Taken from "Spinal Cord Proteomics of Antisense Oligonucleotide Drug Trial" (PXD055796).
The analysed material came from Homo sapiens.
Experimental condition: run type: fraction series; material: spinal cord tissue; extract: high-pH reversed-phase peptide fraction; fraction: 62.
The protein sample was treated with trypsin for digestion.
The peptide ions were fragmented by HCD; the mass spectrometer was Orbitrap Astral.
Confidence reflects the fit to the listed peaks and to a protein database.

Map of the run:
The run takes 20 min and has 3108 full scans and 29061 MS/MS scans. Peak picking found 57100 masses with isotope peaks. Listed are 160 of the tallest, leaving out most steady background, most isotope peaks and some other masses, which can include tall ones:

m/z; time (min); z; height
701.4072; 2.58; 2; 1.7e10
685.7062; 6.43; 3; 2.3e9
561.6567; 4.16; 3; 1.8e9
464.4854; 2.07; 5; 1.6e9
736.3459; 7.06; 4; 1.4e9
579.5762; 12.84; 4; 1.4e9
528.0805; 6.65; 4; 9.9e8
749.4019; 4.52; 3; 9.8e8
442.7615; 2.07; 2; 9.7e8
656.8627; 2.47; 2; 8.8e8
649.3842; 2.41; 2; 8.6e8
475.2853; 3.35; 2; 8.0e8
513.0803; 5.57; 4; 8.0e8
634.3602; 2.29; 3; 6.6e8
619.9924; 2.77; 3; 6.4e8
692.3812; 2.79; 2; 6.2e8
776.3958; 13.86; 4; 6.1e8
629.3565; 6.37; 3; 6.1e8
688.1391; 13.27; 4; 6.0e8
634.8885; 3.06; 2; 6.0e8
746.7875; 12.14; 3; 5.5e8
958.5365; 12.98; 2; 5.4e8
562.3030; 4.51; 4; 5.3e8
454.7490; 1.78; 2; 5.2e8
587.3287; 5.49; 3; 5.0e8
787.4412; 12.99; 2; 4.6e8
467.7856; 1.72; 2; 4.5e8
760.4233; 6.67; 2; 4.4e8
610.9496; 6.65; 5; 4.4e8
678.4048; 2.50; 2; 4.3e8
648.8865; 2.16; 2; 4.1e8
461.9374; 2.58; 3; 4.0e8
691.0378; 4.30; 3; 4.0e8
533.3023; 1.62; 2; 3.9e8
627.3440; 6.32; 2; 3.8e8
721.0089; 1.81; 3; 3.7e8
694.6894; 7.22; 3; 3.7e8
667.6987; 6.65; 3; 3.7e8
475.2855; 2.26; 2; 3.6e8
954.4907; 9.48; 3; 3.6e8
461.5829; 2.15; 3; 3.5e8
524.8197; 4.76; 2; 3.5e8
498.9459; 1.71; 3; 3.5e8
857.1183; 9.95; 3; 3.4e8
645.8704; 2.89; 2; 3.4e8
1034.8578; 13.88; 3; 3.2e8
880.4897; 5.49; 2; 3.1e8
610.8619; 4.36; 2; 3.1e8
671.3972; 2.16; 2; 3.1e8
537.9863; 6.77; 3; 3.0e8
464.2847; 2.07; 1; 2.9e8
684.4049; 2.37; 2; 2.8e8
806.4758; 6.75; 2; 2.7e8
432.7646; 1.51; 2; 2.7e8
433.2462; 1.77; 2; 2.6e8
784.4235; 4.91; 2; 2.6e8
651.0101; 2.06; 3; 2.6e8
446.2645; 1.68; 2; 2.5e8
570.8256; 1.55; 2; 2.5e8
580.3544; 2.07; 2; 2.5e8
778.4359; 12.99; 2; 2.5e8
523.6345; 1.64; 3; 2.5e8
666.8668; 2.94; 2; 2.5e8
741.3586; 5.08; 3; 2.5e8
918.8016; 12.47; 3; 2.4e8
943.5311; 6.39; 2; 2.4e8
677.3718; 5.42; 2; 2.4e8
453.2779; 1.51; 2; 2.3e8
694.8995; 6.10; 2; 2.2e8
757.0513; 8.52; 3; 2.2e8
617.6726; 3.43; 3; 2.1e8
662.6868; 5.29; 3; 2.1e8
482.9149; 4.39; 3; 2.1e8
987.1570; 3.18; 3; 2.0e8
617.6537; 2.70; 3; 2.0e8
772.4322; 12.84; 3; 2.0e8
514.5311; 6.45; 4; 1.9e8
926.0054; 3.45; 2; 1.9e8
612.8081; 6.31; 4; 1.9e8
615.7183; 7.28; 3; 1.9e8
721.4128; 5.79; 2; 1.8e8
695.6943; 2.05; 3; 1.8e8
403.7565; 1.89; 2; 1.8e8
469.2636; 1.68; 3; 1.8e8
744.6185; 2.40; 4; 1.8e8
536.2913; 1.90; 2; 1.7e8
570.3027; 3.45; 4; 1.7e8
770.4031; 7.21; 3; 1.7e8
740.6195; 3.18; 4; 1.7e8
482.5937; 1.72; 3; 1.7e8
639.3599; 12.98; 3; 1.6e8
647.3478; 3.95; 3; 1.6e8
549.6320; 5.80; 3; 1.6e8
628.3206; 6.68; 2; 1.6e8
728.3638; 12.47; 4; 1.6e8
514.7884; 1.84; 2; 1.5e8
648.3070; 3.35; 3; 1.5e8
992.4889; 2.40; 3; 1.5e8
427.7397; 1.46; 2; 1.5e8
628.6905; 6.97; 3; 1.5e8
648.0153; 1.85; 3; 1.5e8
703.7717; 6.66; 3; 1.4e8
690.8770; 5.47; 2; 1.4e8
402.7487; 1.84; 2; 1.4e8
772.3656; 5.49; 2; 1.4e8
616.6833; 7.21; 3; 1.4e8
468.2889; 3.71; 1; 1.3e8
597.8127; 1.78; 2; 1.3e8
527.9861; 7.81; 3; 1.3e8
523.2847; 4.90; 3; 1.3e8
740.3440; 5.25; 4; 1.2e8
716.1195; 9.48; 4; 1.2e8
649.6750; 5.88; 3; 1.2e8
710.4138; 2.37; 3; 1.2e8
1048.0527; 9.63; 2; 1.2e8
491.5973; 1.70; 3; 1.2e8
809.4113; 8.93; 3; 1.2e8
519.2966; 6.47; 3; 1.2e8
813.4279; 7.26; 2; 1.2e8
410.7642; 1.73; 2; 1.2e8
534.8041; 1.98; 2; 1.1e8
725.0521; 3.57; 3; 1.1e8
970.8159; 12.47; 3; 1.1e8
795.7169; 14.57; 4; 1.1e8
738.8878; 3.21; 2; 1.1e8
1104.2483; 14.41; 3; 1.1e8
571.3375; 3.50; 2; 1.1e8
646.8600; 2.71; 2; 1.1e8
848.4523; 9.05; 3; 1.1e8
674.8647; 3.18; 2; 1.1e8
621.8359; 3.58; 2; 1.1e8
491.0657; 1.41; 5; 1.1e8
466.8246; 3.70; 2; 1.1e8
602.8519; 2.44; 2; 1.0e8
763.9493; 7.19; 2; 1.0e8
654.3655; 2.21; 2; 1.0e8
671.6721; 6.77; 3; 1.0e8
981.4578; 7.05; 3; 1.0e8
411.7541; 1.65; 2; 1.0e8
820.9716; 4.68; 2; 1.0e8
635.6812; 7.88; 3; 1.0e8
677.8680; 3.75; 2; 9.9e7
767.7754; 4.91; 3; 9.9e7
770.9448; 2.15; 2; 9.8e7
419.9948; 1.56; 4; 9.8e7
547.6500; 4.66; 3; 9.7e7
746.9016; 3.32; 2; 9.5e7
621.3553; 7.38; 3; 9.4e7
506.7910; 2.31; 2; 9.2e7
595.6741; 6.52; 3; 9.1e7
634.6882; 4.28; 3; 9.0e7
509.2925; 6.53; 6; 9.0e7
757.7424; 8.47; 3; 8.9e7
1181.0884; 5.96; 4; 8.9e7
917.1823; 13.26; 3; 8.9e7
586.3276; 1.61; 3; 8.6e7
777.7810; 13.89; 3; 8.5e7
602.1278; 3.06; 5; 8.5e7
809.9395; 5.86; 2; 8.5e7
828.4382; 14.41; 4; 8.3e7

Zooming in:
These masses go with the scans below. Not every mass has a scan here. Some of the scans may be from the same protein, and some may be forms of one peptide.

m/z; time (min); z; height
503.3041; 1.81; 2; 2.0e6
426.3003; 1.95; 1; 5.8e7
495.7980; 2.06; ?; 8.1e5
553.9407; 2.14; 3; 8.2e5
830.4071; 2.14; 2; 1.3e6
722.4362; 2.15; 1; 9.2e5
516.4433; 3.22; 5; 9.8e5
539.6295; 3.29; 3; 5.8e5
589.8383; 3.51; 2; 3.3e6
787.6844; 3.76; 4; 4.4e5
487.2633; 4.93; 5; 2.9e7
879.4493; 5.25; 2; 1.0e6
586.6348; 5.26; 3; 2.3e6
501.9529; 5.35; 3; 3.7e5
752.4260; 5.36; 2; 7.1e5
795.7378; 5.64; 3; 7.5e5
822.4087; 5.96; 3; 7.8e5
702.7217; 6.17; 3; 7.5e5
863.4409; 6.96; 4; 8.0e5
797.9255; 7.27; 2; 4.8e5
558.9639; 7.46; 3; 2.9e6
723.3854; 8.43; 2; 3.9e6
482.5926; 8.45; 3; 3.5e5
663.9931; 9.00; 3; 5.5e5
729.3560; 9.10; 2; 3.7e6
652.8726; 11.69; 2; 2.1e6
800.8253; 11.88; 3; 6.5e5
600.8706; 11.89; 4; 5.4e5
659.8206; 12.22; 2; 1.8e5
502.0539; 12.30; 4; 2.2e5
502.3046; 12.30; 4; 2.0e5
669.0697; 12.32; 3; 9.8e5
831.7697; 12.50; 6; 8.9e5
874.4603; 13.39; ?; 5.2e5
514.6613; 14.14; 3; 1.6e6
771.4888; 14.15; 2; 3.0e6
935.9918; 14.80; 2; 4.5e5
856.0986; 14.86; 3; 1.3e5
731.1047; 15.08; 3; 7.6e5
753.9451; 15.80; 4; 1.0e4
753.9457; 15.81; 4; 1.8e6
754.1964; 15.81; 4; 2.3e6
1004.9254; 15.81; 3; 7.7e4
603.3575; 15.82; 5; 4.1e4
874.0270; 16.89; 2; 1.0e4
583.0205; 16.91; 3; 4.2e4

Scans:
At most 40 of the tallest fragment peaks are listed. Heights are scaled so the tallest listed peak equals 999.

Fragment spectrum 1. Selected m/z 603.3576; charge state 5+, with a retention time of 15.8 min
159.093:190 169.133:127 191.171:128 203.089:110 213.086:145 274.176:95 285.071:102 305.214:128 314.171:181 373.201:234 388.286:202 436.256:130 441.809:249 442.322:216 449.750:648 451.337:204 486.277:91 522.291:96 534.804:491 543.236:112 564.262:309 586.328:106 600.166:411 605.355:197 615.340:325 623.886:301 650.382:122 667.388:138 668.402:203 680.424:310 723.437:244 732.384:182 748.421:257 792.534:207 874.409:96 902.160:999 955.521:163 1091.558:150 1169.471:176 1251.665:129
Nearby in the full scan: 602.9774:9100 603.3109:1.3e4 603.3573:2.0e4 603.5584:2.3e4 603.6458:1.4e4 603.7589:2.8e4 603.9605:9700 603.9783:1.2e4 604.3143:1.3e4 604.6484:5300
ID: [TMTpro]-LYSTWIGGSILASLDTFK[TMTpro]K[TMTpro], 0.90
Peak identities: Imm-W at 159.093, cleaved tag at 305.214, y2++ at 442.322, y5++ at 623.886, b3-H2O at 650.382, b3 at 668.402, y6++ at 680.424, b5 at 955.521, b9-H2O at 1251.665

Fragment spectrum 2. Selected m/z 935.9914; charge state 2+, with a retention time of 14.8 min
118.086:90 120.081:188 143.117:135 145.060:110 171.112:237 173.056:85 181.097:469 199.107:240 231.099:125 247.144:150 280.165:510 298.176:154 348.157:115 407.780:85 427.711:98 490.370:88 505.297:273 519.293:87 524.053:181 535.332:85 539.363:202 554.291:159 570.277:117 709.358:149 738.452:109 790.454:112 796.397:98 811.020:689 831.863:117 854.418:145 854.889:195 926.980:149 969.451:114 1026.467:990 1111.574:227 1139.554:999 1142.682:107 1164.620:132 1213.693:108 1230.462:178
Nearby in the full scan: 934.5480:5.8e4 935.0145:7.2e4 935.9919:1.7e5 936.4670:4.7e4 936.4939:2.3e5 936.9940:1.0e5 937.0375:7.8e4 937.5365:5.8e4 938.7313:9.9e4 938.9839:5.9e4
ID: [TMTpro]-AEYEGDGIPTVFVAV, 0.85
Peak identities: y1 at 118.086, Imm-F at 120.081, y2-H2O at 171.112, PTV-H2O internal at 280.165, PTV internal at 298.176, b2 at 505.297, b5 at 854.418, precursor-H2O++ at 926.980, b6 at 969.451, b7 at 1026.467, b8 at 1139.554

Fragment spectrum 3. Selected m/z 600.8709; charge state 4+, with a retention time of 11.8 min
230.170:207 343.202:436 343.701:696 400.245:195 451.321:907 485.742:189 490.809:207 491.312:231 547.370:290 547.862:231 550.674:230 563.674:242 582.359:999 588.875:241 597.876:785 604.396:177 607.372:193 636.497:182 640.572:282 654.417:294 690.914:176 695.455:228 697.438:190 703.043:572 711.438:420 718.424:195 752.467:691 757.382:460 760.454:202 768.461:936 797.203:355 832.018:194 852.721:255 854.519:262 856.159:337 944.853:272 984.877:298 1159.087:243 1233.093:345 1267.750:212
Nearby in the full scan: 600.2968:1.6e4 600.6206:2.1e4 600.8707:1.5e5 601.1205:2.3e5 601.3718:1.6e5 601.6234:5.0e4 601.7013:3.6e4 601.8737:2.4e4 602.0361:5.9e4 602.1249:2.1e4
ID: [TMTpro]-K[TMTpro]GWLTINNIGIMK[TMTpro], 0.99
Peak identities: y1 at 451.321, b3++ at 490.809, b3++ isotope at 491.312, y2 at 582.359, b5-H2O++ at 588.875, b5++ at 597.876, b6++ at 654.417, b7++ at 711.438, y4 at 752.467, b8++ at 768.461

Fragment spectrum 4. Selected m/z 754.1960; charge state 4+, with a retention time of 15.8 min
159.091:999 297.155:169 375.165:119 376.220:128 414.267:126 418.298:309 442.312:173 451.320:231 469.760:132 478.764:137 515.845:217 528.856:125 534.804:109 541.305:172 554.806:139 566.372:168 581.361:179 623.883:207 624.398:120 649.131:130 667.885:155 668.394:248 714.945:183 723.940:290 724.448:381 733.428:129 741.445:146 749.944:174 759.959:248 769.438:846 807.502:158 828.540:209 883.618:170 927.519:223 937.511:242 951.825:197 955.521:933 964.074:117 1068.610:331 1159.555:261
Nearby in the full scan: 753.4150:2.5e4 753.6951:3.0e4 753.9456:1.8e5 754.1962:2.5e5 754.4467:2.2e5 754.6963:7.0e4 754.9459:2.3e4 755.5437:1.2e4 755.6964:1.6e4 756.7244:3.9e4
ID: [TMTpro]-LYSTWIGGSILASLDTFK[TMTpro]K[TMTpro] as its M+1 isotope, 0.99
Peak identities: Imm-W at 159.091, STW internal at 375.165, b1 at 418.298, y2++ at 442.312, y1 at 451.320, y3++ at 515.845, y4++ at 566.372, b2 at 581.361, y5++ at 623.883, b3 at 668.394, y7-H2O++ at 714.945, y7++ at 723.940, y7++ isotope at 724.448, a4 at 741.445, b4 at 769.438, y9-NH3++ at 807.502, y2 at 883.618, a5 at 927.519, b5-H2O at 937.511, b5 at 955.521, y13-H2O++ at 964.074, b6 at 1068.610

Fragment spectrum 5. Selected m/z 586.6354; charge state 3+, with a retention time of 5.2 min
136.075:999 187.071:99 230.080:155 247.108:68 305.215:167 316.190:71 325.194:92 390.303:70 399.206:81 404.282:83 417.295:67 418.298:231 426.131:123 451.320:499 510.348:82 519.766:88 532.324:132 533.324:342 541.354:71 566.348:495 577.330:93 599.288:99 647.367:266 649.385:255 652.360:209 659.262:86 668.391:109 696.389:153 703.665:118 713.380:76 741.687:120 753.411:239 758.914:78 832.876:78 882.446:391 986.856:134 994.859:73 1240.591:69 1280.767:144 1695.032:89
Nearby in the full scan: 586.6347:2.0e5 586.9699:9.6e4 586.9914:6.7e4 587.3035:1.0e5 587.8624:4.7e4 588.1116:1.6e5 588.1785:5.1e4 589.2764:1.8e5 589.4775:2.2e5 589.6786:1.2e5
ID: [TMTpro]-IDYGEYM[Oxidation]DK[TMTpro], 0.99
Peak identities: Imm-Y at 136.075, GE internal at 187.071, cleaved tag at 305.215, a1 at 390.303, b1 at 418.298, YM[Oxidation]D internal at 426.131, y1 at 451.320, b2 at 533.324, y2 at 566.348, y3-CH4SO at 649.385, a3 at 668.391, b3 at 696.389, y3 at 713.380, b4 at 753.411, b5 at 882.446

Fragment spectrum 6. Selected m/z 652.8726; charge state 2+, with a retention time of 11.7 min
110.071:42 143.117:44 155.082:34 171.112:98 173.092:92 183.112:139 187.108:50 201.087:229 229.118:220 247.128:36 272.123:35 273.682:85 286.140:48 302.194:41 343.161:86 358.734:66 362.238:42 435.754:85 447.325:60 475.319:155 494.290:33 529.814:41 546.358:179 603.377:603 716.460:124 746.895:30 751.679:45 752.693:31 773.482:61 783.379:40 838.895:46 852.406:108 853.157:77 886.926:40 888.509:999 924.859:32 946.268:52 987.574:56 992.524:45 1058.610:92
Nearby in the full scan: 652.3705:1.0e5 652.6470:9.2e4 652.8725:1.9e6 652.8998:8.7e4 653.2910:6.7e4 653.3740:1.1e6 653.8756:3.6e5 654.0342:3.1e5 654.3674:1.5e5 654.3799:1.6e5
ID: [TMTpro]-GLAGLGDVAEV, 0.99
Peak identities: GL-CO internal at 143.117, GL internal at 171.112, AE-CO internal at 173.092, AE internal at 201.087, y2-H2O at 229.118, y2 at 247.128, GDV internal at 272.123, LGD internal at 286.140, GLGD internal at 343.161, b1 at 362.238, a2 at 447.325, b2 at 475.319, b3 at 546.358, b4 at 603.377, b5 at 716.460, b6 at 773.482, b7 at 888.509, b8 at 987.574, b9 at 1058.610

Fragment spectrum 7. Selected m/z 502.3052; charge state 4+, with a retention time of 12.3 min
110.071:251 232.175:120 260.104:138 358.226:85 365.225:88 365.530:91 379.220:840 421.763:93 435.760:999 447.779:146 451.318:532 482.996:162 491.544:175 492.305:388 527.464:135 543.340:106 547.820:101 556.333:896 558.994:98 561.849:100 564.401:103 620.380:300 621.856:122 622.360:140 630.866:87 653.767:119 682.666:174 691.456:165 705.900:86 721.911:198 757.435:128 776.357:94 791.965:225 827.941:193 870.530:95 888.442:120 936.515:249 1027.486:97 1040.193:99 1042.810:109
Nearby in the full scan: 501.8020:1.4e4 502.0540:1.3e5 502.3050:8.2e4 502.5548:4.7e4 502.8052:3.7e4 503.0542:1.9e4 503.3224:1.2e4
ID: [TMTpro]-AIMHLLQMQALK[TMTpro] as its M+1 isotope, 0.99
Peak identities: Imm-H at 110.071, QM internal at 260.104, b4++ at 379.220, b5++ at 435.760, y5++ at 447.779, y1 at 451.318, b6++ at 492.305, b7-NH3++ at 547.820, b7++ at 556.333, y2 at 564.401, b3 at 620.380, b8++ at 621.856, b8++ isotope at 622.360, b4 at 757.435, b5 at 870.530

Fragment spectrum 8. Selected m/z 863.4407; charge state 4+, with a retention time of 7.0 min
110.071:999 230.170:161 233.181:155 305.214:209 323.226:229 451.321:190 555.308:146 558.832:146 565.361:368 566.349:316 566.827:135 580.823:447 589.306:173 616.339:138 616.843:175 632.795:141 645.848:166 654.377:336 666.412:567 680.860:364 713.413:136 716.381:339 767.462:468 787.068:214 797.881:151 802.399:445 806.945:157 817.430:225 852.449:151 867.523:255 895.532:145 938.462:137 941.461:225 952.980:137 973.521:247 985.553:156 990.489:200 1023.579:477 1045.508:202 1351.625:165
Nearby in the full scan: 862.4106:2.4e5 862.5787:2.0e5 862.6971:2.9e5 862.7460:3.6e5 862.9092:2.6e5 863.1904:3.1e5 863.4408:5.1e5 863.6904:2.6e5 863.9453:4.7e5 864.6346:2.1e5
ID: [TMTpro]-YSVLQQHAEAN[Deamidated]GVDGVDALDTASHTNK[TMTpro] as its M+1 isotope, 0.90
Peak identities: Imm-H at 110.071, cleaved tag at 305.214, y1 at 451.321, b2 at 555.308, y2 at 565.361, b7++ at 580.823, y8++ at 589.306, b8++ at 616.339, b8++ isotope at 616.843, y9++ at 645.848, b3 at 654.377, y3 at 666.412, b9++ at 680.860, b10++ at 716.381, b4 at 767.462, b12++ at 802.399, a5 at 867.523, b5 at 895.532, b6 at 1023.579, y18++ at 1045.508

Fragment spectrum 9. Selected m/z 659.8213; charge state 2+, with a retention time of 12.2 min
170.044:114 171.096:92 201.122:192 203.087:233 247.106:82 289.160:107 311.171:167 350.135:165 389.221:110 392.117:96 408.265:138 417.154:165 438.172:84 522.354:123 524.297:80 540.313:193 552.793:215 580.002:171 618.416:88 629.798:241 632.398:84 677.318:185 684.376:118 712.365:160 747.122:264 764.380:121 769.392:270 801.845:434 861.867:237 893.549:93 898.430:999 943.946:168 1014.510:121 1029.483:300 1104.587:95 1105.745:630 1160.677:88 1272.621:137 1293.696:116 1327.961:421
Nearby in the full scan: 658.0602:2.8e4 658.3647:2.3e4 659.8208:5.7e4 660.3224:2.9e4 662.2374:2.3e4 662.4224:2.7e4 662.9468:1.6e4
ID: [TMTpro]-MFEGEMASL, 0.95
Peak identities: y2-H2O at 201.122, a1 at 408.265, a3 at 684.376, b3 at 712.365, b4 at 769.392, b5 at 898.430, b6 at 1029.483

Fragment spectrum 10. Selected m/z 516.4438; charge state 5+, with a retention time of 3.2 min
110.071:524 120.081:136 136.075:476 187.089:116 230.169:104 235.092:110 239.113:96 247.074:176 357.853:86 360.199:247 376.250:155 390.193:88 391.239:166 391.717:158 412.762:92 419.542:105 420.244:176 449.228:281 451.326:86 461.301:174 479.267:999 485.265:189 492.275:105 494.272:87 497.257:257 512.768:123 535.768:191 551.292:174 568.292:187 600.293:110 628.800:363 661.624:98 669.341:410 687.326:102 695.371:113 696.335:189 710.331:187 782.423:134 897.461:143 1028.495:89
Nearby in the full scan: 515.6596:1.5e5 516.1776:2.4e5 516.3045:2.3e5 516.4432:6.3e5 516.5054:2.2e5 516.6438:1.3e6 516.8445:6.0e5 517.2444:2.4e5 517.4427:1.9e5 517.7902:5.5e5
ID: [TMTpro]-DQFHTHEGYMMDLTAHQGR, 0.99
Peak identities: Imm-H at 110.071, Imm-F at 120.081, Imm-Y at 136.075, HT internal at 239.113, MD internal at 247.074, y3 at 360.199, y7++ at 391.717, b8+++ at 419.542, b1 at 420.244, y8++ at 449.228, y4 at 497.257, b6++ at 535.768, y5 at 568.292, b7++ at 600.293, b8++ at 628.800, y6 at 669.341, b3 at 695.371, b9++ at 710.331, y7 at 782.423, y8 at 897.461, y9 at 1028.495

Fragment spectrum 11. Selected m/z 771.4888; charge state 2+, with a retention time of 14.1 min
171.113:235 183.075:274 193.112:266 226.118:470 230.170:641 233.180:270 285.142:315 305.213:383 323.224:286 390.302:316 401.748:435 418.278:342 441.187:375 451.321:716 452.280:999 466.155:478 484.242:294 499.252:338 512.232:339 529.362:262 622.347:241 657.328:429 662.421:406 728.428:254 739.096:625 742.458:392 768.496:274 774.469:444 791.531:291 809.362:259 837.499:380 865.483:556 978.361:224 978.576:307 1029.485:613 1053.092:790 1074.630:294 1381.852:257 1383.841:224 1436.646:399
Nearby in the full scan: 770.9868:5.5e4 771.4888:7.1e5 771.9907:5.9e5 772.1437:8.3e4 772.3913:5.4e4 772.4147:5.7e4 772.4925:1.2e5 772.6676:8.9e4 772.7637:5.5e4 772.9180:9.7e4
ID: [TMTpro]-FWINIIK[TMTpro], 0.98
Peak identities: cleaved tag at 305.213, y1 at 451.321, b1 at 452.280, y4 at 791.531, a4 at 837.499, b4 at 865.483, b5 at 978.576, b6-NH3 at 1074.630

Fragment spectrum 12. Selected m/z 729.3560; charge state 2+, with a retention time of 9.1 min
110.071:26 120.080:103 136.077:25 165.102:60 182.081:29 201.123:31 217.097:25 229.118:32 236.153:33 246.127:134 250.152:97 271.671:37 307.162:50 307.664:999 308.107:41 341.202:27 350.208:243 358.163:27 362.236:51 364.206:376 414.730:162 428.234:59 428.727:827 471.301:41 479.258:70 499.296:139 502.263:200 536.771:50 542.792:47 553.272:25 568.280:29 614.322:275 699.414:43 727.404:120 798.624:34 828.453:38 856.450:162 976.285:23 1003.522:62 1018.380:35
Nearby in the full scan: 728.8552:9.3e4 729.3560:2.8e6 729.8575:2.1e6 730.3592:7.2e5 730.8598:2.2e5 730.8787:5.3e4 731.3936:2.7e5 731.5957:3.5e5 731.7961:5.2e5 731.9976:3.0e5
ID: [TMTpro]-GHDLEFC[Carbamidomethyl]LY, 0.99
Peak identities: Imm-H at 110.071, Imm-F at 120.080, Imm-Y at 136.077, y1 at 182.081, DL-CO internal at 201.123, DL internal at 229.118, FC[Carbamidomethyl] internal at 308.107, DLE internal at 358.163, b1 at 362.236, b4++ at 364.206, b5++ at 428.727, a2 at 471.301, b2 at 499.296, b6++ at 502.263, b3 at 614.322, a4 at 699.414, b4 at 727.404, a5 at 828.453, b5 at 856.450, b6 at 1003.522

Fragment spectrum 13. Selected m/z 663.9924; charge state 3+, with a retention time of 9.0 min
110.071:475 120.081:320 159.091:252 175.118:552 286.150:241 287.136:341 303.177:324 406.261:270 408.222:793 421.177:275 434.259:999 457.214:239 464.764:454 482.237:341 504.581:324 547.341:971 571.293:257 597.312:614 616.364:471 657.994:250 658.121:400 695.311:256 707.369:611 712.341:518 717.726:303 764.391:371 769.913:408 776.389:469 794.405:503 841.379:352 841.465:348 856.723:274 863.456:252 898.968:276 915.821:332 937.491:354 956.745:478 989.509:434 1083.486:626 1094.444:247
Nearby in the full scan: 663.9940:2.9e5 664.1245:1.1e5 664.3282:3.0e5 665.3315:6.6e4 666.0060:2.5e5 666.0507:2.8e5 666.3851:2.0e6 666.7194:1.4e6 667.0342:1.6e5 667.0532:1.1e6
ID: [TMTpro]-ELC[Carbamidomethyl]SLNQEDFFQR, 0.99
Peak identities: Imm-F at 120.081, y1 at 175.118, y2-NH3 at 286.150, y2 at 303.177, a1 at 406.261, b1 at 434.259, b2 at 547.341, y4 at 597.312, precursor-H2O+++ at 657.994, y5-NH3 at 695.311, b3 at 707.369, y5 at 712.341, b4-H2O at 776.389, b4 at 794.405, y6 at 841.379, y8 at 1083.486

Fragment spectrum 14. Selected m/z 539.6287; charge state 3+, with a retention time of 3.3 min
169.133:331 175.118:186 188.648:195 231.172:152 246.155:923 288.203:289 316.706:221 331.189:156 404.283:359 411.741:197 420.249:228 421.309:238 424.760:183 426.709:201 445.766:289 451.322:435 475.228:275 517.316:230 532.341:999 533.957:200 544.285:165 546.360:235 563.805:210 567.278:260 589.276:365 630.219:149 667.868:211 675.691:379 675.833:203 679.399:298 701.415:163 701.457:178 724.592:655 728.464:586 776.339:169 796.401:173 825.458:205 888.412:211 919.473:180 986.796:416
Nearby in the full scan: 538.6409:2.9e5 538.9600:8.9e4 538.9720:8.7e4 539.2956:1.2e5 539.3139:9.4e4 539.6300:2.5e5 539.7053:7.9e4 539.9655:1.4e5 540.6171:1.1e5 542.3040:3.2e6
ID: [TMTpro]-VQPVIGENGGDAR as its M+1 isotope, 0.99
Peak identities: y1 at 175.118, y2 at 246.155, b1 at 404.283, y5 at 475.228, b2 at 532.341, y6 at 589.276, b4 at 728.464, y9 at 888.412

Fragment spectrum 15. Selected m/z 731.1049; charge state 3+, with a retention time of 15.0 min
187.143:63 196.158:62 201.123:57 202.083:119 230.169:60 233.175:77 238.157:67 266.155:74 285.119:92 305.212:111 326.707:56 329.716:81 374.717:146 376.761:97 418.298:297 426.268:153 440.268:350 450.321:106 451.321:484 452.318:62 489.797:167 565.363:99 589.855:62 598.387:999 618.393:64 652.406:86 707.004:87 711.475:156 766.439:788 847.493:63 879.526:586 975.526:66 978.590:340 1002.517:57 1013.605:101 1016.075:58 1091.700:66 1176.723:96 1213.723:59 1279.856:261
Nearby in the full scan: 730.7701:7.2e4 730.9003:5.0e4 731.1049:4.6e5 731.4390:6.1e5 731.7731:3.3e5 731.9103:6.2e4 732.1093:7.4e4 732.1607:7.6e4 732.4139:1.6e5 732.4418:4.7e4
ID: [TMTpro]-LFSNIVLSGGSTLFK[TMTpro], 0.99
Peak identities: LS internal at 201.123, SN internal at 202.083, cleaved tag at 305.212, b1 at 418.298, y1 at 451.321, b2 at 565.363, y2 at 598.387, b3 at 652.406, y3 at 711.475, b4 at 766.439, b5 at 879.526, b6 at 978.590, y7 at 1013.605, y9 at 1213.723

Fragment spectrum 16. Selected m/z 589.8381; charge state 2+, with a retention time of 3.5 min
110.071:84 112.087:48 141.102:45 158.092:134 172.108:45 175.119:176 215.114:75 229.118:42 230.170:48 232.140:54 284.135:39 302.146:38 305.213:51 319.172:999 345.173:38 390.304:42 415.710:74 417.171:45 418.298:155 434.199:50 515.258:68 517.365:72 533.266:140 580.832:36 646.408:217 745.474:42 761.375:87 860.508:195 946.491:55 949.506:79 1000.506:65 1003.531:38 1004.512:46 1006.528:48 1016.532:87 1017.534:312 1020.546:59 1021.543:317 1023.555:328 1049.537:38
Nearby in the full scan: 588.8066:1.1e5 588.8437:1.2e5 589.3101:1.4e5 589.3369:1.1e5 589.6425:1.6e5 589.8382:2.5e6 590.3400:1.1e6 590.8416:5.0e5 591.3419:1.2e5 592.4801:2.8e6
ID: [TMTpro]-LVEVDSGR, 0.99
Peak identities: Imm-R-NH3 at 112.087, y1-NH3 at 158.092, y1 at 175.119, y2-NH3 at 215.114, VE internal at 229.118, y2 at 232.140, y3-NH3 at 302.146, cleaved tag at 305.213, y3 at 319.172, a1 at 390.304, y4-NH3 at 417.171, b1 at 418.298, y4 at 434.199, y5-H2O at 515.258, b2 at 517.365, y5 at 533.266, precursor-H2O++ at 580.832, b3 at 646.408, b4 at 745.474, y7 at 761.375, b5 at 860.508

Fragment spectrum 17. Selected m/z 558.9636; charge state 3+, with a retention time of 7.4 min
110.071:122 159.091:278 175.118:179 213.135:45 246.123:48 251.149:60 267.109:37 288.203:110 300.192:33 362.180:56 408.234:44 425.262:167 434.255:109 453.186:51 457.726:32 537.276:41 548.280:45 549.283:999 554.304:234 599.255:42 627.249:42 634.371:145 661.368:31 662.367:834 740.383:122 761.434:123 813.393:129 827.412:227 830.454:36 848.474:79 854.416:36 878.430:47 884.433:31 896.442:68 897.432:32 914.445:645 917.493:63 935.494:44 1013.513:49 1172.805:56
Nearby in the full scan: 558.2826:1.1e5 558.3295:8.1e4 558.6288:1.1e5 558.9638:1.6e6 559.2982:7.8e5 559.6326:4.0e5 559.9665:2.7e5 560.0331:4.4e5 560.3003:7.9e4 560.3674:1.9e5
ID: [TMTpro]-EDLVSSWEHIR, 0.99
Peak identities: Imm-H at 110.071, Imm-W at 159.091, y1 at 175.118, y3++ at 213.135, HI internal at 251.149, EH internal at 267.109, y2 at 288.203, LVS internal at 300.192, y5-NH3++ at 362.180, y3-NH3 at 408.234, y3 at 425.262, b1 at 434.255, WEH internal at 453.186, y7++ at 457.726, y4-NH3 at 537.276, b2 at 549.283, y4 at 554.304, a3 at 634.371, b3 at 662.367, y5 at 740.383, b4 at 761.434, y6 at 827.412, b5-H2O at 830.454, b5 at 848.474, y7-H2O at 896.442, y7 at 914.445, b6-H2O at 917.493, b6 at 935.494, y8 at 1013.513

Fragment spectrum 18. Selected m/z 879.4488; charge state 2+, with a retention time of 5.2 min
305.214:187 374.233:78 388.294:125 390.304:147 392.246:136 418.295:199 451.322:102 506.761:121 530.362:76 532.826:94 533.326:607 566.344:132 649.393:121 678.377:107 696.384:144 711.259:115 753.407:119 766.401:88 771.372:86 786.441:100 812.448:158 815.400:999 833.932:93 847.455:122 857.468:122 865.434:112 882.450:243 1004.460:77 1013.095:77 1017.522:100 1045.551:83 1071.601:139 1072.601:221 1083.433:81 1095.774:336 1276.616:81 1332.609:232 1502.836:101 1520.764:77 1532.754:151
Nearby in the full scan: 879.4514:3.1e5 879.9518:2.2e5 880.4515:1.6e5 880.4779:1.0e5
Same neutral mass as scan 5, in a different charge state and at about the same time. The peaks in common include scan 5's b1, b2, b3, b4, b5, y1 and y2.
ID: [TMTpro]-IDYGEYM[Oxidation]DK[TMTpro], 0.99
Peak identities: cleaved tag at 305.214, a1 at 390.304, b1 at 418.295, y1 at 451.322, b2 at 533.326, y2 at 566.344, b3-H2O at 678.377, b3 at 696.384, b4 at 753.407, y4-CH4SO at 812.448, b5 at 882.450

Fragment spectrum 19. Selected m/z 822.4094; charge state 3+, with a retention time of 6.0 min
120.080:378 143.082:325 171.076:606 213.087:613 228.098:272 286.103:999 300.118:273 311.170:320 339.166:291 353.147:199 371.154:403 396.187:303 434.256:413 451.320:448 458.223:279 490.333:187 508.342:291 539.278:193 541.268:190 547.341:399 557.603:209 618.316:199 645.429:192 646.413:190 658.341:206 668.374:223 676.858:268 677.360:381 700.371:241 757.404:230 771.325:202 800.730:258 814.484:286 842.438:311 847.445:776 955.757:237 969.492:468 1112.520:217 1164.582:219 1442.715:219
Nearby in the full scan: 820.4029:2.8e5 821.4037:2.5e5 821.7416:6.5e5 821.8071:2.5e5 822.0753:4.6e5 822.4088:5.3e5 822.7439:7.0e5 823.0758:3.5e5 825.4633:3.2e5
ID: [TMTpro]-ELAGGDFTSPDASASSC[Carbamidomethyl]GK[TMTpro], 0.90
Peak identities: Imm-F at 120.080, SPD internal at 300.118, SPDA internal at 371.154, b1 at 434.256, y1 at 451.320, y2-H2O at 490.333, y2 at 508.342, b2 at 547.341, y3 at 668.374, y5 at 842.438, b6 at 847.445, b9-H2O at 1164.582

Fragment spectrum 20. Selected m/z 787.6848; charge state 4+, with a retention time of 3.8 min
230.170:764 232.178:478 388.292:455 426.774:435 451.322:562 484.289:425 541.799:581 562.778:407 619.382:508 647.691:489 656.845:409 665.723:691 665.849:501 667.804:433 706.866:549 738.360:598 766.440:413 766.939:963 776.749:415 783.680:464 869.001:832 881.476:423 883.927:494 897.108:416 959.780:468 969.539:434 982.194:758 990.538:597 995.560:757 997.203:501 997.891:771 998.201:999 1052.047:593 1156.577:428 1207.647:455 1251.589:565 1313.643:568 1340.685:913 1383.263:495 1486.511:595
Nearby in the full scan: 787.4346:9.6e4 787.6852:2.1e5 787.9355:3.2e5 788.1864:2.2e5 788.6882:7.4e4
ID: [TMTpro]-K[TMTpro]DDDEEAPK[TMTpro]PSSDLEAGK[TMTpro], 0.90
Peak identities: b2++ at 426.774, y1 at 451.322, b3++ at 484.289, b4++ at 541.799, b9+++ at 647.691, y11++ at 869.001, y9 at 1207.647, b6 at 1340.685

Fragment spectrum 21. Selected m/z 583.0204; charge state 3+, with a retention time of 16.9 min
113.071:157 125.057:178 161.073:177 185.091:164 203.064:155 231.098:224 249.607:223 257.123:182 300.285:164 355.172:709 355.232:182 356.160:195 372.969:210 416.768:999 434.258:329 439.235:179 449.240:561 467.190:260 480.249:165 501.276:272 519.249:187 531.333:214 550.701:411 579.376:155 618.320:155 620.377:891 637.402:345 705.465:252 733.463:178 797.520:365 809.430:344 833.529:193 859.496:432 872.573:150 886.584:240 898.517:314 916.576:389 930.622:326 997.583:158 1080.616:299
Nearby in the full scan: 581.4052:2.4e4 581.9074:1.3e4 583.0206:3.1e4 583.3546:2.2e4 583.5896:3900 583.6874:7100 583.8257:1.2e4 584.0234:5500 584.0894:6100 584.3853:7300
ID: [TMTpro]-MIALVALLVEQSR, 0.90
Peak identities: y4 at 519.249, b2-H2O at 531.333, y5 at 618.320, b3 at 620.377, a4 at 705.465, b4 at 733.463, y8-NH3 at 898.517, y9-NH3 at 997.583

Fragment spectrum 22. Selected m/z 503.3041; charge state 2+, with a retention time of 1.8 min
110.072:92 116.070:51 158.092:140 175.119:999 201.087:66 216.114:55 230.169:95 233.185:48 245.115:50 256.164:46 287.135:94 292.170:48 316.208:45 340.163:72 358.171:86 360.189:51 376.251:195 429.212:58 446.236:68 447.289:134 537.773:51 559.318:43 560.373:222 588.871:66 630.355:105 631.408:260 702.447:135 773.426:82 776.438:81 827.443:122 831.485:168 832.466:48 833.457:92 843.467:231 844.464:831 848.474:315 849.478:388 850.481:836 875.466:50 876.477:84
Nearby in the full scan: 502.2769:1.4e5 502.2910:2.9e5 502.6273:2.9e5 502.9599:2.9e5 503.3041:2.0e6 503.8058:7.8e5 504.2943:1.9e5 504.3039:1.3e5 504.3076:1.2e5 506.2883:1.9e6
ID: [TMTpro]-AALAAER, 0.99
Peak identities: y1-NH3 at 158.092, y1 at 175.119, AE internal at 201.087, ALA internal at 256.164, y2-NH3 at 287.135, y3-NH3 at 358.171, b1 at 376.251, y4-NH3 at 429.212, y4 at 446.236, b2 at 447.289, y5 at 559.318, b3 at 560.373, y6 at 630.355, b4 at 631.408, b5 at 702.447, b6 at 831.485

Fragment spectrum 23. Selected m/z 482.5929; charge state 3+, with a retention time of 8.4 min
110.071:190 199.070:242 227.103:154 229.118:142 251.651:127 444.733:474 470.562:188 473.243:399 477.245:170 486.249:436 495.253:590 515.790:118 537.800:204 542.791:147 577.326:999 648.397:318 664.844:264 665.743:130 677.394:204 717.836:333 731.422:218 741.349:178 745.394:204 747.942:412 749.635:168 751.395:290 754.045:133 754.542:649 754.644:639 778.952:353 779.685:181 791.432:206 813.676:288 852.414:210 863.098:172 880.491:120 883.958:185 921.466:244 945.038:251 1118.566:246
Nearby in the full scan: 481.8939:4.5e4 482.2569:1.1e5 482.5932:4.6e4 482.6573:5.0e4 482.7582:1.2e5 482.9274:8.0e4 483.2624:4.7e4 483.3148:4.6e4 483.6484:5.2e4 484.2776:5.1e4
ID: [TMTpro]-SLMDHTIPEV, 0.90
Peak identities: Imm-H at 110.071, y2-H2O at 229.118, b5++ at 444.733, b6-H2O++ at 486.249, b6++ at 495.253, b7-H2O++ at 542.791, b9++ at 664.844, b4 at 751.395

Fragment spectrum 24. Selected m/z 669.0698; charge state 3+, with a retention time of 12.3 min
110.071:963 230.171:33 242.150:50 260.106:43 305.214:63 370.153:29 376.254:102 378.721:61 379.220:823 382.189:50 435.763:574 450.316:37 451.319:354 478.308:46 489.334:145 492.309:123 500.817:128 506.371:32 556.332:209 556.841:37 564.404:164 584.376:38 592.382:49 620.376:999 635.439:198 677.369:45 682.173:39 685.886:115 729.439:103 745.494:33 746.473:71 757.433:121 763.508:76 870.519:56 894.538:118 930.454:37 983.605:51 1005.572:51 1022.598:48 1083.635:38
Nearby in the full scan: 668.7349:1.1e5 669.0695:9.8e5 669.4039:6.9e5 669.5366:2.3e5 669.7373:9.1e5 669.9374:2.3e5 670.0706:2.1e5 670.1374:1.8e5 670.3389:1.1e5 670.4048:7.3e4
ID: [TMTpro]-AIMHLLQMQALK[TMTpro], 0.99
Peak identities: Imm-H at 110.071, LQ internal at 242.150, QM internal at 260.106, cleaved tag at 305.214, b1 at 376.254, b4++ at 379.220, IMH internal at 382.189, b5++ at 435.763, y1 at 451.319, b2 at 489.334, b6++ at 492.309, b7++ at 556.332, y2 at 564.404, a3 at 592.382, b3 at 620.376, y3 at 635.439, b9-NH3++ at 677.369, b9++ at 685.886, a4 at 729.439, y4-H2O at 745.494, y4-NH3 at 746.473, b4 at 757.433, y4 at 763.508, b5 at 870.519, y5 at 894.538, b6 at 983.605, y6-NH3 at 1005.572, y6 at 1022.598

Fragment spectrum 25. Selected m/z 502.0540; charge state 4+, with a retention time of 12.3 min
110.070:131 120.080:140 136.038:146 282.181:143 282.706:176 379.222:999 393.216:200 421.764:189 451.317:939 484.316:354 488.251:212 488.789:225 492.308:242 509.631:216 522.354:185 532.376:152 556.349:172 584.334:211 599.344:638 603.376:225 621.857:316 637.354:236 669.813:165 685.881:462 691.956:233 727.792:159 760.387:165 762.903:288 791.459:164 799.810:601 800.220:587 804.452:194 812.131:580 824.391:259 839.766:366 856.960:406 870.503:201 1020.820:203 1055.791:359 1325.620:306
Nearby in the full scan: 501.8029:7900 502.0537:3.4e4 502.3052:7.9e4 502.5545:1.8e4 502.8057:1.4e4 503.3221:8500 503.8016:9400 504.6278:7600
Same neutral mass as scan 24, at another charge and at about the same time. Shared peaks include that scan's b4++, b5, b6++, b9++ and y1.
ID: [TMTpro]-AIMHLLQMQALK[TMTpro], 0.98
Peak identities: Imm-H at 110.070, y2++ at 282.706, b4++ at 379.222, y1 at 451.317, b6++ at 492.308, b8++ at 621.857, b9++ at 685.881, b5 at 870.503

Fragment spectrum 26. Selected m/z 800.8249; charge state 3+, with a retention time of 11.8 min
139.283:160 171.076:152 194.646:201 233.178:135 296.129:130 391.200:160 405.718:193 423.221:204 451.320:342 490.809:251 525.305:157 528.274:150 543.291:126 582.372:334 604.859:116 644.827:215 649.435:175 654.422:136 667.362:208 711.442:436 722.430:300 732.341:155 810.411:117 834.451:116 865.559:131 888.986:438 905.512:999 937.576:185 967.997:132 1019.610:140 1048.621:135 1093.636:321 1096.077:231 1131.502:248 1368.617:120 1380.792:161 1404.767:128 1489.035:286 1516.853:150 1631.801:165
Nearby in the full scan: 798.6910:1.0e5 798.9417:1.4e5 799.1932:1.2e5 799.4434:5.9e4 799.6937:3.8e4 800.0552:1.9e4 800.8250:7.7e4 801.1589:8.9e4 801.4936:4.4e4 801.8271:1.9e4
The same neutral mass as scan 3, at another charge and at about the same time. Shared peaks include that scan's b3++, b6++, b7++ and y1.
ID: [TMTpro]-K[TMTpro]GWLTINNIGIMK[TMTpro], 0.99
Peak identities: y1 at 451.320, b3++ at 490.809, b6++ at 654.422, b7++ at 711.442, y5 at 865.559, y7 at 1093.636

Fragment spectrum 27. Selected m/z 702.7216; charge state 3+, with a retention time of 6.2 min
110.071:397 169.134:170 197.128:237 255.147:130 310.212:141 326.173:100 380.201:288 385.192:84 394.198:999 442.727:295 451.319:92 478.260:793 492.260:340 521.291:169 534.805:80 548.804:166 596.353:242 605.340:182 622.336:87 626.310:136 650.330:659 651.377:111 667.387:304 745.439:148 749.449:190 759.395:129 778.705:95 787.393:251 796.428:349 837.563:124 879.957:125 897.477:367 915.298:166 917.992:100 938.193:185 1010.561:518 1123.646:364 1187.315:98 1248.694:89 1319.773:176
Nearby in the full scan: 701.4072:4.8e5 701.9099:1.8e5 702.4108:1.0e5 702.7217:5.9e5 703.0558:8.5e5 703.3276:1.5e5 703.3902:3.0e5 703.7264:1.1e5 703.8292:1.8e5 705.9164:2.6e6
ID: [TMTpro]-SEEHPVLLTEAPLNPR, 0.99
Peak identities: Imm-H at 110.071, PV-CO internal at 169.134, PV internal at 197.128, y2-NH3 at 255.147, PVL internal at 310.212, b4-H2O++ at 385.192, b4++ at 394.198, b5++ at 442.727, b6++ at 492.260, b2 at 521.291, b7++ at 548.804, y5 at 596.353, b8++ at 605.340, a3 at 622.336, b3 at 650.330, y12-H2O++ at 651.377, y6 at 667.387, a4 at 759.395, b4 at 787.393, y7 at 796.428, y8 at 897.477, b14++ at 917.992, y9 at 1010.561, y10 at 1123.646, y12 at 1319.773

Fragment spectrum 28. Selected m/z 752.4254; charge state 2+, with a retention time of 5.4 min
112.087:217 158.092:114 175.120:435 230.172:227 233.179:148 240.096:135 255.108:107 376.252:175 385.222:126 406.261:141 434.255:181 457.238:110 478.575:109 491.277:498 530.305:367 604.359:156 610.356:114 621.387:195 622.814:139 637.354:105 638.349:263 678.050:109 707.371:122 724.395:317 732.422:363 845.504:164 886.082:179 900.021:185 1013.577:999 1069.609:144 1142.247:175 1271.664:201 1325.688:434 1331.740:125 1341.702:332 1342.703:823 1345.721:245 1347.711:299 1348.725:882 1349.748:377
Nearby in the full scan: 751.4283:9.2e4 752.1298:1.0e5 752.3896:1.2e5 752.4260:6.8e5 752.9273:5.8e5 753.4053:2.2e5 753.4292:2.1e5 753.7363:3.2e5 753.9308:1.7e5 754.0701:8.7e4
ID: [TMTpro]-ADIQIEQLNR, 0.99
Peak identities: Imm-R-NH3 at 112.087, y1-NH3 at 158.092, y1 at 175.120, b1 at 376.252, y3-NH3 at 385.222, b2 at 491.277, y4 at 530.305, b3 at 604.359, b4 at 732.422, b5 at 845.504, y8 at 1013.577

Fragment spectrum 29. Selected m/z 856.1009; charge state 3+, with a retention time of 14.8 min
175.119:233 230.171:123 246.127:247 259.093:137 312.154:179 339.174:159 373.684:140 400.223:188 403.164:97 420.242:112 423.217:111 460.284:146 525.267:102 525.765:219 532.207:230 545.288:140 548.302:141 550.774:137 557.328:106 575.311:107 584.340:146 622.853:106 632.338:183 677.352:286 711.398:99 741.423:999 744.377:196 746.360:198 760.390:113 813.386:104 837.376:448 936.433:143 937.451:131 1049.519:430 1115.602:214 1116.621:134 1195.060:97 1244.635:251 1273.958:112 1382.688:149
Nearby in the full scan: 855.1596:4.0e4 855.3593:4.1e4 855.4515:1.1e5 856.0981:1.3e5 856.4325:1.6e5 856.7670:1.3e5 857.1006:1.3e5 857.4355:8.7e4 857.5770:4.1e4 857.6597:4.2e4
ID: [TMTpro]-DAGEC[Carbamidomethyl]VIC[Carbamidomethyl]LEELLQGDTIAR, 0.99
Peak identities: y1 at 175.119, C[Carbamidomethyl]LE internal at 403.164, b1 at 420.242, y4 at 460.284, C[Carbamidomethyl]LEE internal at 532.207, b3 at 548.302, y5 at 575.311, y6 at 632.338, b4 at 677.352, y7 at 760.390, b5 at 837.376, b6 at 936.433, b7 at 1049.519, y10 at 1115.602, y11 at 1244.635

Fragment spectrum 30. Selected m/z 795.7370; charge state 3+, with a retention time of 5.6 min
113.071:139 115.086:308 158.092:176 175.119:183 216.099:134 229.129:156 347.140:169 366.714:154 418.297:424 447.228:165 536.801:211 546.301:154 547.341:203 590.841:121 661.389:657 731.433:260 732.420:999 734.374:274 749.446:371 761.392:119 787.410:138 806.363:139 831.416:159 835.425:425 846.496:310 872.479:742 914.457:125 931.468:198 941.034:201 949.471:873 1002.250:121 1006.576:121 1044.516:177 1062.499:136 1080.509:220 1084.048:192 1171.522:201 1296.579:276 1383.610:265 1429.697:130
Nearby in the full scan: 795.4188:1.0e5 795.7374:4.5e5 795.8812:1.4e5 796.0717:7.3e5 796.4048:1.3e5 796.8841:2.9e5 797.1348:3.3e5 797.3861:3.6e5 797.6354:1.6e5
ID: [TMTpro]-LENAR[Deamidated]LSSEMNTSTVNSAR, 0.90
Peak identities: y1-NH3 at 158.092, y1 at 175.119, NT internal at 216.099, y2-NH3 at 229.129, MNT internal at 347.140, b1 at 418.297, y4 at 447.228, b7-NH3++ at 536.801, y5 at 546.301, b2 at 547.341, b3 at 661.389, b4 at 732.420, y7 at 734.374, y8 at 835.425, b5-NH3 at 872.479, y9-H2O at 931.468, y9 at 949.471, y10-H2O at 1062.499, y10 at 1080.509, y12 at 1296.579, y13 at 1383.610

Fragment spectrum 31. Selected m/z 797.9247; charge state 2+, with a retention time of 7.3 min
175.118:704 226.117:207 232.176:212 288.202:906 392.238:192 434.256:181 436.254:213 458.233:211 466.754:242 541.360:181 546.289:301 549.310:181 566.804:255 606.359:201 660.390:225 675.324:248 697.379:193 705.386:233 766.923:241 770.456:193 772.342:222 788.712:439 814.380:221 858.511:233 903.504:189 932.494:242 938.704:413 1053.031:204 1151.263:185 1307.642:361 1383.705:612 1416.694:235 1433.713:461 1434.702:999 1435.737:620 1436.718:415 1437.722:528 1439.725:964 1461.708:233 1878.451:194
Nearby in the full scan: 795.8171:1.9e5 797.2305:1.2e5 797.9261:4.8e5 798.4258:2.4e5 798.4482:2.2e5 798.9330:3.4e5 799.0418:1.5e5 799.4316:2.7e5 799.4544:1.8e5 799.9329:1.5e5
ID: [TMTpro]-MGLSLNEEEIR, 0.99
Peak identities: y1 at 175.118, y2 at 288.202, b1 at 436.254, y4 at 546.289, b3 at 606.359, y5 at 675.324, y6-NH3 at 772.342, b9 at 1307.642

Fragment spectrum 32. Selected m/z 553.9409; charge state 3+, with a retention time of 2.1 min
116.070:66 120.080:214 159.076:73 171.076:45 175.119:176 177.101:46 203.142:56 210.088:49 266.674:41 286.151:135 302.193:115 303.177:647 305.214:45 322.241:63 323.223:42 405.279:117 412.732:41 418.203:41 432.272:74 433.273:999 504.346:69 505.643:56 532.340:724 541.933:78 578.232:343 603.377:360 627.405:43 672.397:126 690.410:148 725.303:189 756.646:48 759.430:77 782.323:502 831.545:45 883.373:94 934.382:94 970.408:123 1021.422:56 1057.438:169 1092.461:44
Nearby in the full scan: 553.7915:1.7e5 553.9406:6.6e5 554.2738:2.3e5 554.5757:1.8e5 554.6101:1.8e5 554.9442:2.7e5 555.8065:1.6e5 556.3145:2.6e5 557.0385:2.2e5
ID: [TMTpro]-QVASSTGFC[Carbamidomethyl]DQR, 0.99
Peak identities: Imm-F at 120.080, AS internal at 159.076, y1 at 175.119, y2-NH3 at 286.151, y2 at 303.177, cleaved tag at 305.214, a1 at 405.279, y3 at 418.203, b1 at 433.273, a2 at 504.346, b2 at 532.340, y4 at 578.232, b3 at 603.377, b4-H2O at 672.397, b4 at 690.410, y5 at 725.303, b5-H2O at 759.430, y6 at 782.323, y7 at 883.373, y8 at 970.408, y9 at 1057.438

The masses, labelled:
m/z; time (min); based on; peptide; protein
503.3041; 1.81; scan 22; [TMTpro]-AALAAER; DNM1 (or a close relative)
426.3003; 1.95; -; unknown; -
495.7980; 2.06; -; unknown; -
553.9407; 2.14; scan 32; [TMTpro]-QVASSTGFC[Carbamidomethyl]DQR; DMD
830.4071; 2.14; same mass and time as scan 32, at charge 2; [TMTpro]-QVASSTGFC[Carbamidomethyl]DQR; DMD
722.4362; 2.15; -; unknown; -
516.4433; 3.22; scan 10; [TMTpro]-DQFHTHEGYMMDLTAHQGR; DMD
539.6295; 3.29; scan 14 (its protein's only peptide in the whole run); [TMTpro]-VQPVIGENGGDAR as its M+1 isotope; OSBP (rests on one peptide)
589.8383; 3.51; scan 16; [TMTpro]-LVEVDSGR; LMNB1
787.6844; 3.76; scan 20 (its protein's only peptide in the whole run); [TMTpro]-K[TMTpro]DDDEEAPK[TMTpro]PSSDLEAGK[TMTpro]; SCN9A (rests on one peptide)
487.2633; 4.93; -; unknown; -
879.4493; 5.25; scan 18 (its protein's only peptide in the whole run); [TMTpro]-IDYGEYM[Oxidation]DK[TMTpro]; SSBP1 (rests on one peptide)
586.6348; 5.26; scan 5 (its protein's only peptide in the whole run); [TMTpro]-IDYGEYM[Oxidation]DK[TMTpro]; SSBP1 (rests on one peptide)
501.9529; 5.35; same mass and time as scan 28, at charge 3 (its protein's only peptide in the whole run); [TMTpro]-ADIQIEQLNR; PFDN1 (rests on one peptide)
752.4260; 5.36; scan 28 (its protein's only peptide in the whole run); [TMTpro]-ADIQIEQLNR; PFDN1 (rests on one peptide)
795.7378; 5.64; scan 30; [TMTpro]-LENAR[Deamidated]LSSEMNTSTVNSAR; LMNB1
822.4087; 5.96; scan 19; [TMTpro]-ELAGGDFTSPDASASSC[Carbamidomethyl]GK[TMTpro]; PPP1R9A
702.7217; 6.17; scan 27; [TMTpro]-SEEHPVLLTEAPLNPR; ACTR1A
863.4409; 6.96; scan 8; [TMTpro]-YSVLQQHAEAN[Deamidated]GVDGVDALDTASHTNK[TMTpro] as its M+1 isotope; SORT1
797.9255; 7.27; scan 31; [TMTpro]-MGLSLNEEEIR; SDCBP
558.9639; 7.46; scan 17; [TMTpro]-EDLVSSWEHIR; SPTA1
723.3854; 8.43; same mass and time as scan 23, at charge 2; [TMTpro]-SLMDHTIPEV; SDCBP
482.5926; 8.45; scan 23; [TMTpro]-SLMDHTIPEV; SDCBP
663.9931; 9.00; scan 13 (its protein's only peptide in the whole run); [TMTpro]-ELC[Carbamidomethyl]SLNQEDFFQR; GABPA (rests on one peptide)
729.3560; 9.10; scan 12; [TMTpro]-GHDLEFC[Carbamidomethyl]LY; SORT1
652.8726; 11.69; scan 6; [TMTpro]-GLAGLGDVAEV; PYGB
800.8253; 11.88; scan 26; [TMTpro]-K[TMTpro]GWLTINNIGIMK[TMTpro]; DNM1
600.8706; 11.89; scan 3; [TMTpro]-K[TMTpro]GWLTINNIGIMK[TMTpro]; DNM1
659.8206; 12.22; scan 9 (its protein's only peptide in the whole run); [TMTpro]-MFEGEMASL; FN3KRP (rests on one peptide)
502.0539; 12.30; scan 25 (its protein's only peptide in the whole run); [TMTpro]-AIMHLLQMQALK[TMTpro]; FOCAD (rests on one peptide)
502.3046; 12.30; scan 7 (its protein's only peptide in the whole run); [TMTpro]-AIMHLLQMQALK[TMTpro] as its M+1 isotope; FOCAD (rests on one peptide)
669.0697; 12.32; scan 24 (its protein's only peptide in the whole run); [TMTpro]-AIMHLLQMQALK[TMTpro]; FOCAD (rests on one peptide)
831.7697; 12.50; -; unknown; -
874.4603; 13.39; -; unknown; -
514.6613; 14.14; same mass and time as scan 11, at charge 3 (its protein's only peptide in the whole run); [TMTpro]-FWINIIK[TMTpro]; PLXNB1 (rests on one peptide)
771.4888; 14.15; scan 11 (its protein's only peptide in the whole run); [TMTpro]-FWINIIK[TMTpro]; PLXNB1 (rests on one peptide)
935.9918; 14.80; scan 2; [TMTpro]-AEYEGDGIPTVFVAV; PAICS
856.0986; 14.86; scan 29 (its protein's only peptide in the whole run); [TMTpro]-DAGEC[Carbamidomethyl]VIC[Carbamidomethyl]LEELLQGDTIAR; ZNRF1 (rests on one peptide)
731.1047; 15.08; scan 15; [TMTpro]-LFSNIVLSGGSTLFK[TMTpro]; ACTR1A
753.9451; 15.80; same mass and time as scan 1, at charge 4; [TMTpro]-LYSTWIGGSILASLDTFK[TMTpro]K[TMTpro]; ACTR1A (or a close relative)
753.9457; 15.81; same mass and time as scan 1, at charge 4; [TMTpro]-LYSTWIGGSILASLDTFK[TMTpro]K[TMTpro]; ACTR1A (or a close relative)
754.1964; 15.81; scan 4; [TMTpro]-LYSTWIGGSILASLDTFK[TMTpro]K[TMTpro] as its M+1 isotope; ACTR1A (or a close relative)
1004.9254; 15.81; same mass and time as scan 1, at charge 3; [TMTpro]-LYSTWIGGSILASLDTFK[TMTpro]K[TMTpro]; ACTR1A (or a close relative)
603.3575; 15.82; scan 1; [TMTpro]-LYSTWIGGSILASLDTFK[TMTpro]K[TMTpro]; ACTR1A (or a close relative)
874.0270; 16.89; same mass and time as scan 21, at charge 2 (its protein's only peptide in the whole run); [TMTpro]-MIALVALLVEQSR; USP34 (rests on one peptide)
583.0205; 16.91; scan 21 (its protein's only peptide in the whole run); [TMTpro]-MIALVALLVEQSR; USP34 (rests on one peptide)

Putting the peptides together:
- Scans 1, 4, 15 and 27: 3 peptides of Alpha-centractin (ACTR1A, P61163). These scans cover residues 103-118, 294-308 and 337-355 of its 376 residues. 1 of the peptides could also come from a close relative.
- Scans 3, 22 and 26: 2 peptides of Dynamin-1 (DNM1, Q05193). These scans cover residues 250-256 and 523-535 of its 864 residues. 1 of the peptides could also come from a close relative.
- Scans 8 and 12: 2 peptides of Sortilin (SORT1, Q99523). These scans cover residues 696-704 and 792-818 of its 831 residues.
- Scans 10 and 32: 2 peptides of Dystrophin (DMD, P11532). These scans cover residues 377-395 and 3221-3232 of its 3685 residues.
- Scans 16 and 30: 2 peptides of Lamin-B1 (LMNB1, P20700). These scans cover residues 227-234 and 272-290 of its 586 residues.
- Scans 23 and 31: 2 peptides of Syntenin-1 (SDCBP, O00560). These scans cover residues 57-67 and 289-298 of its 298 residues.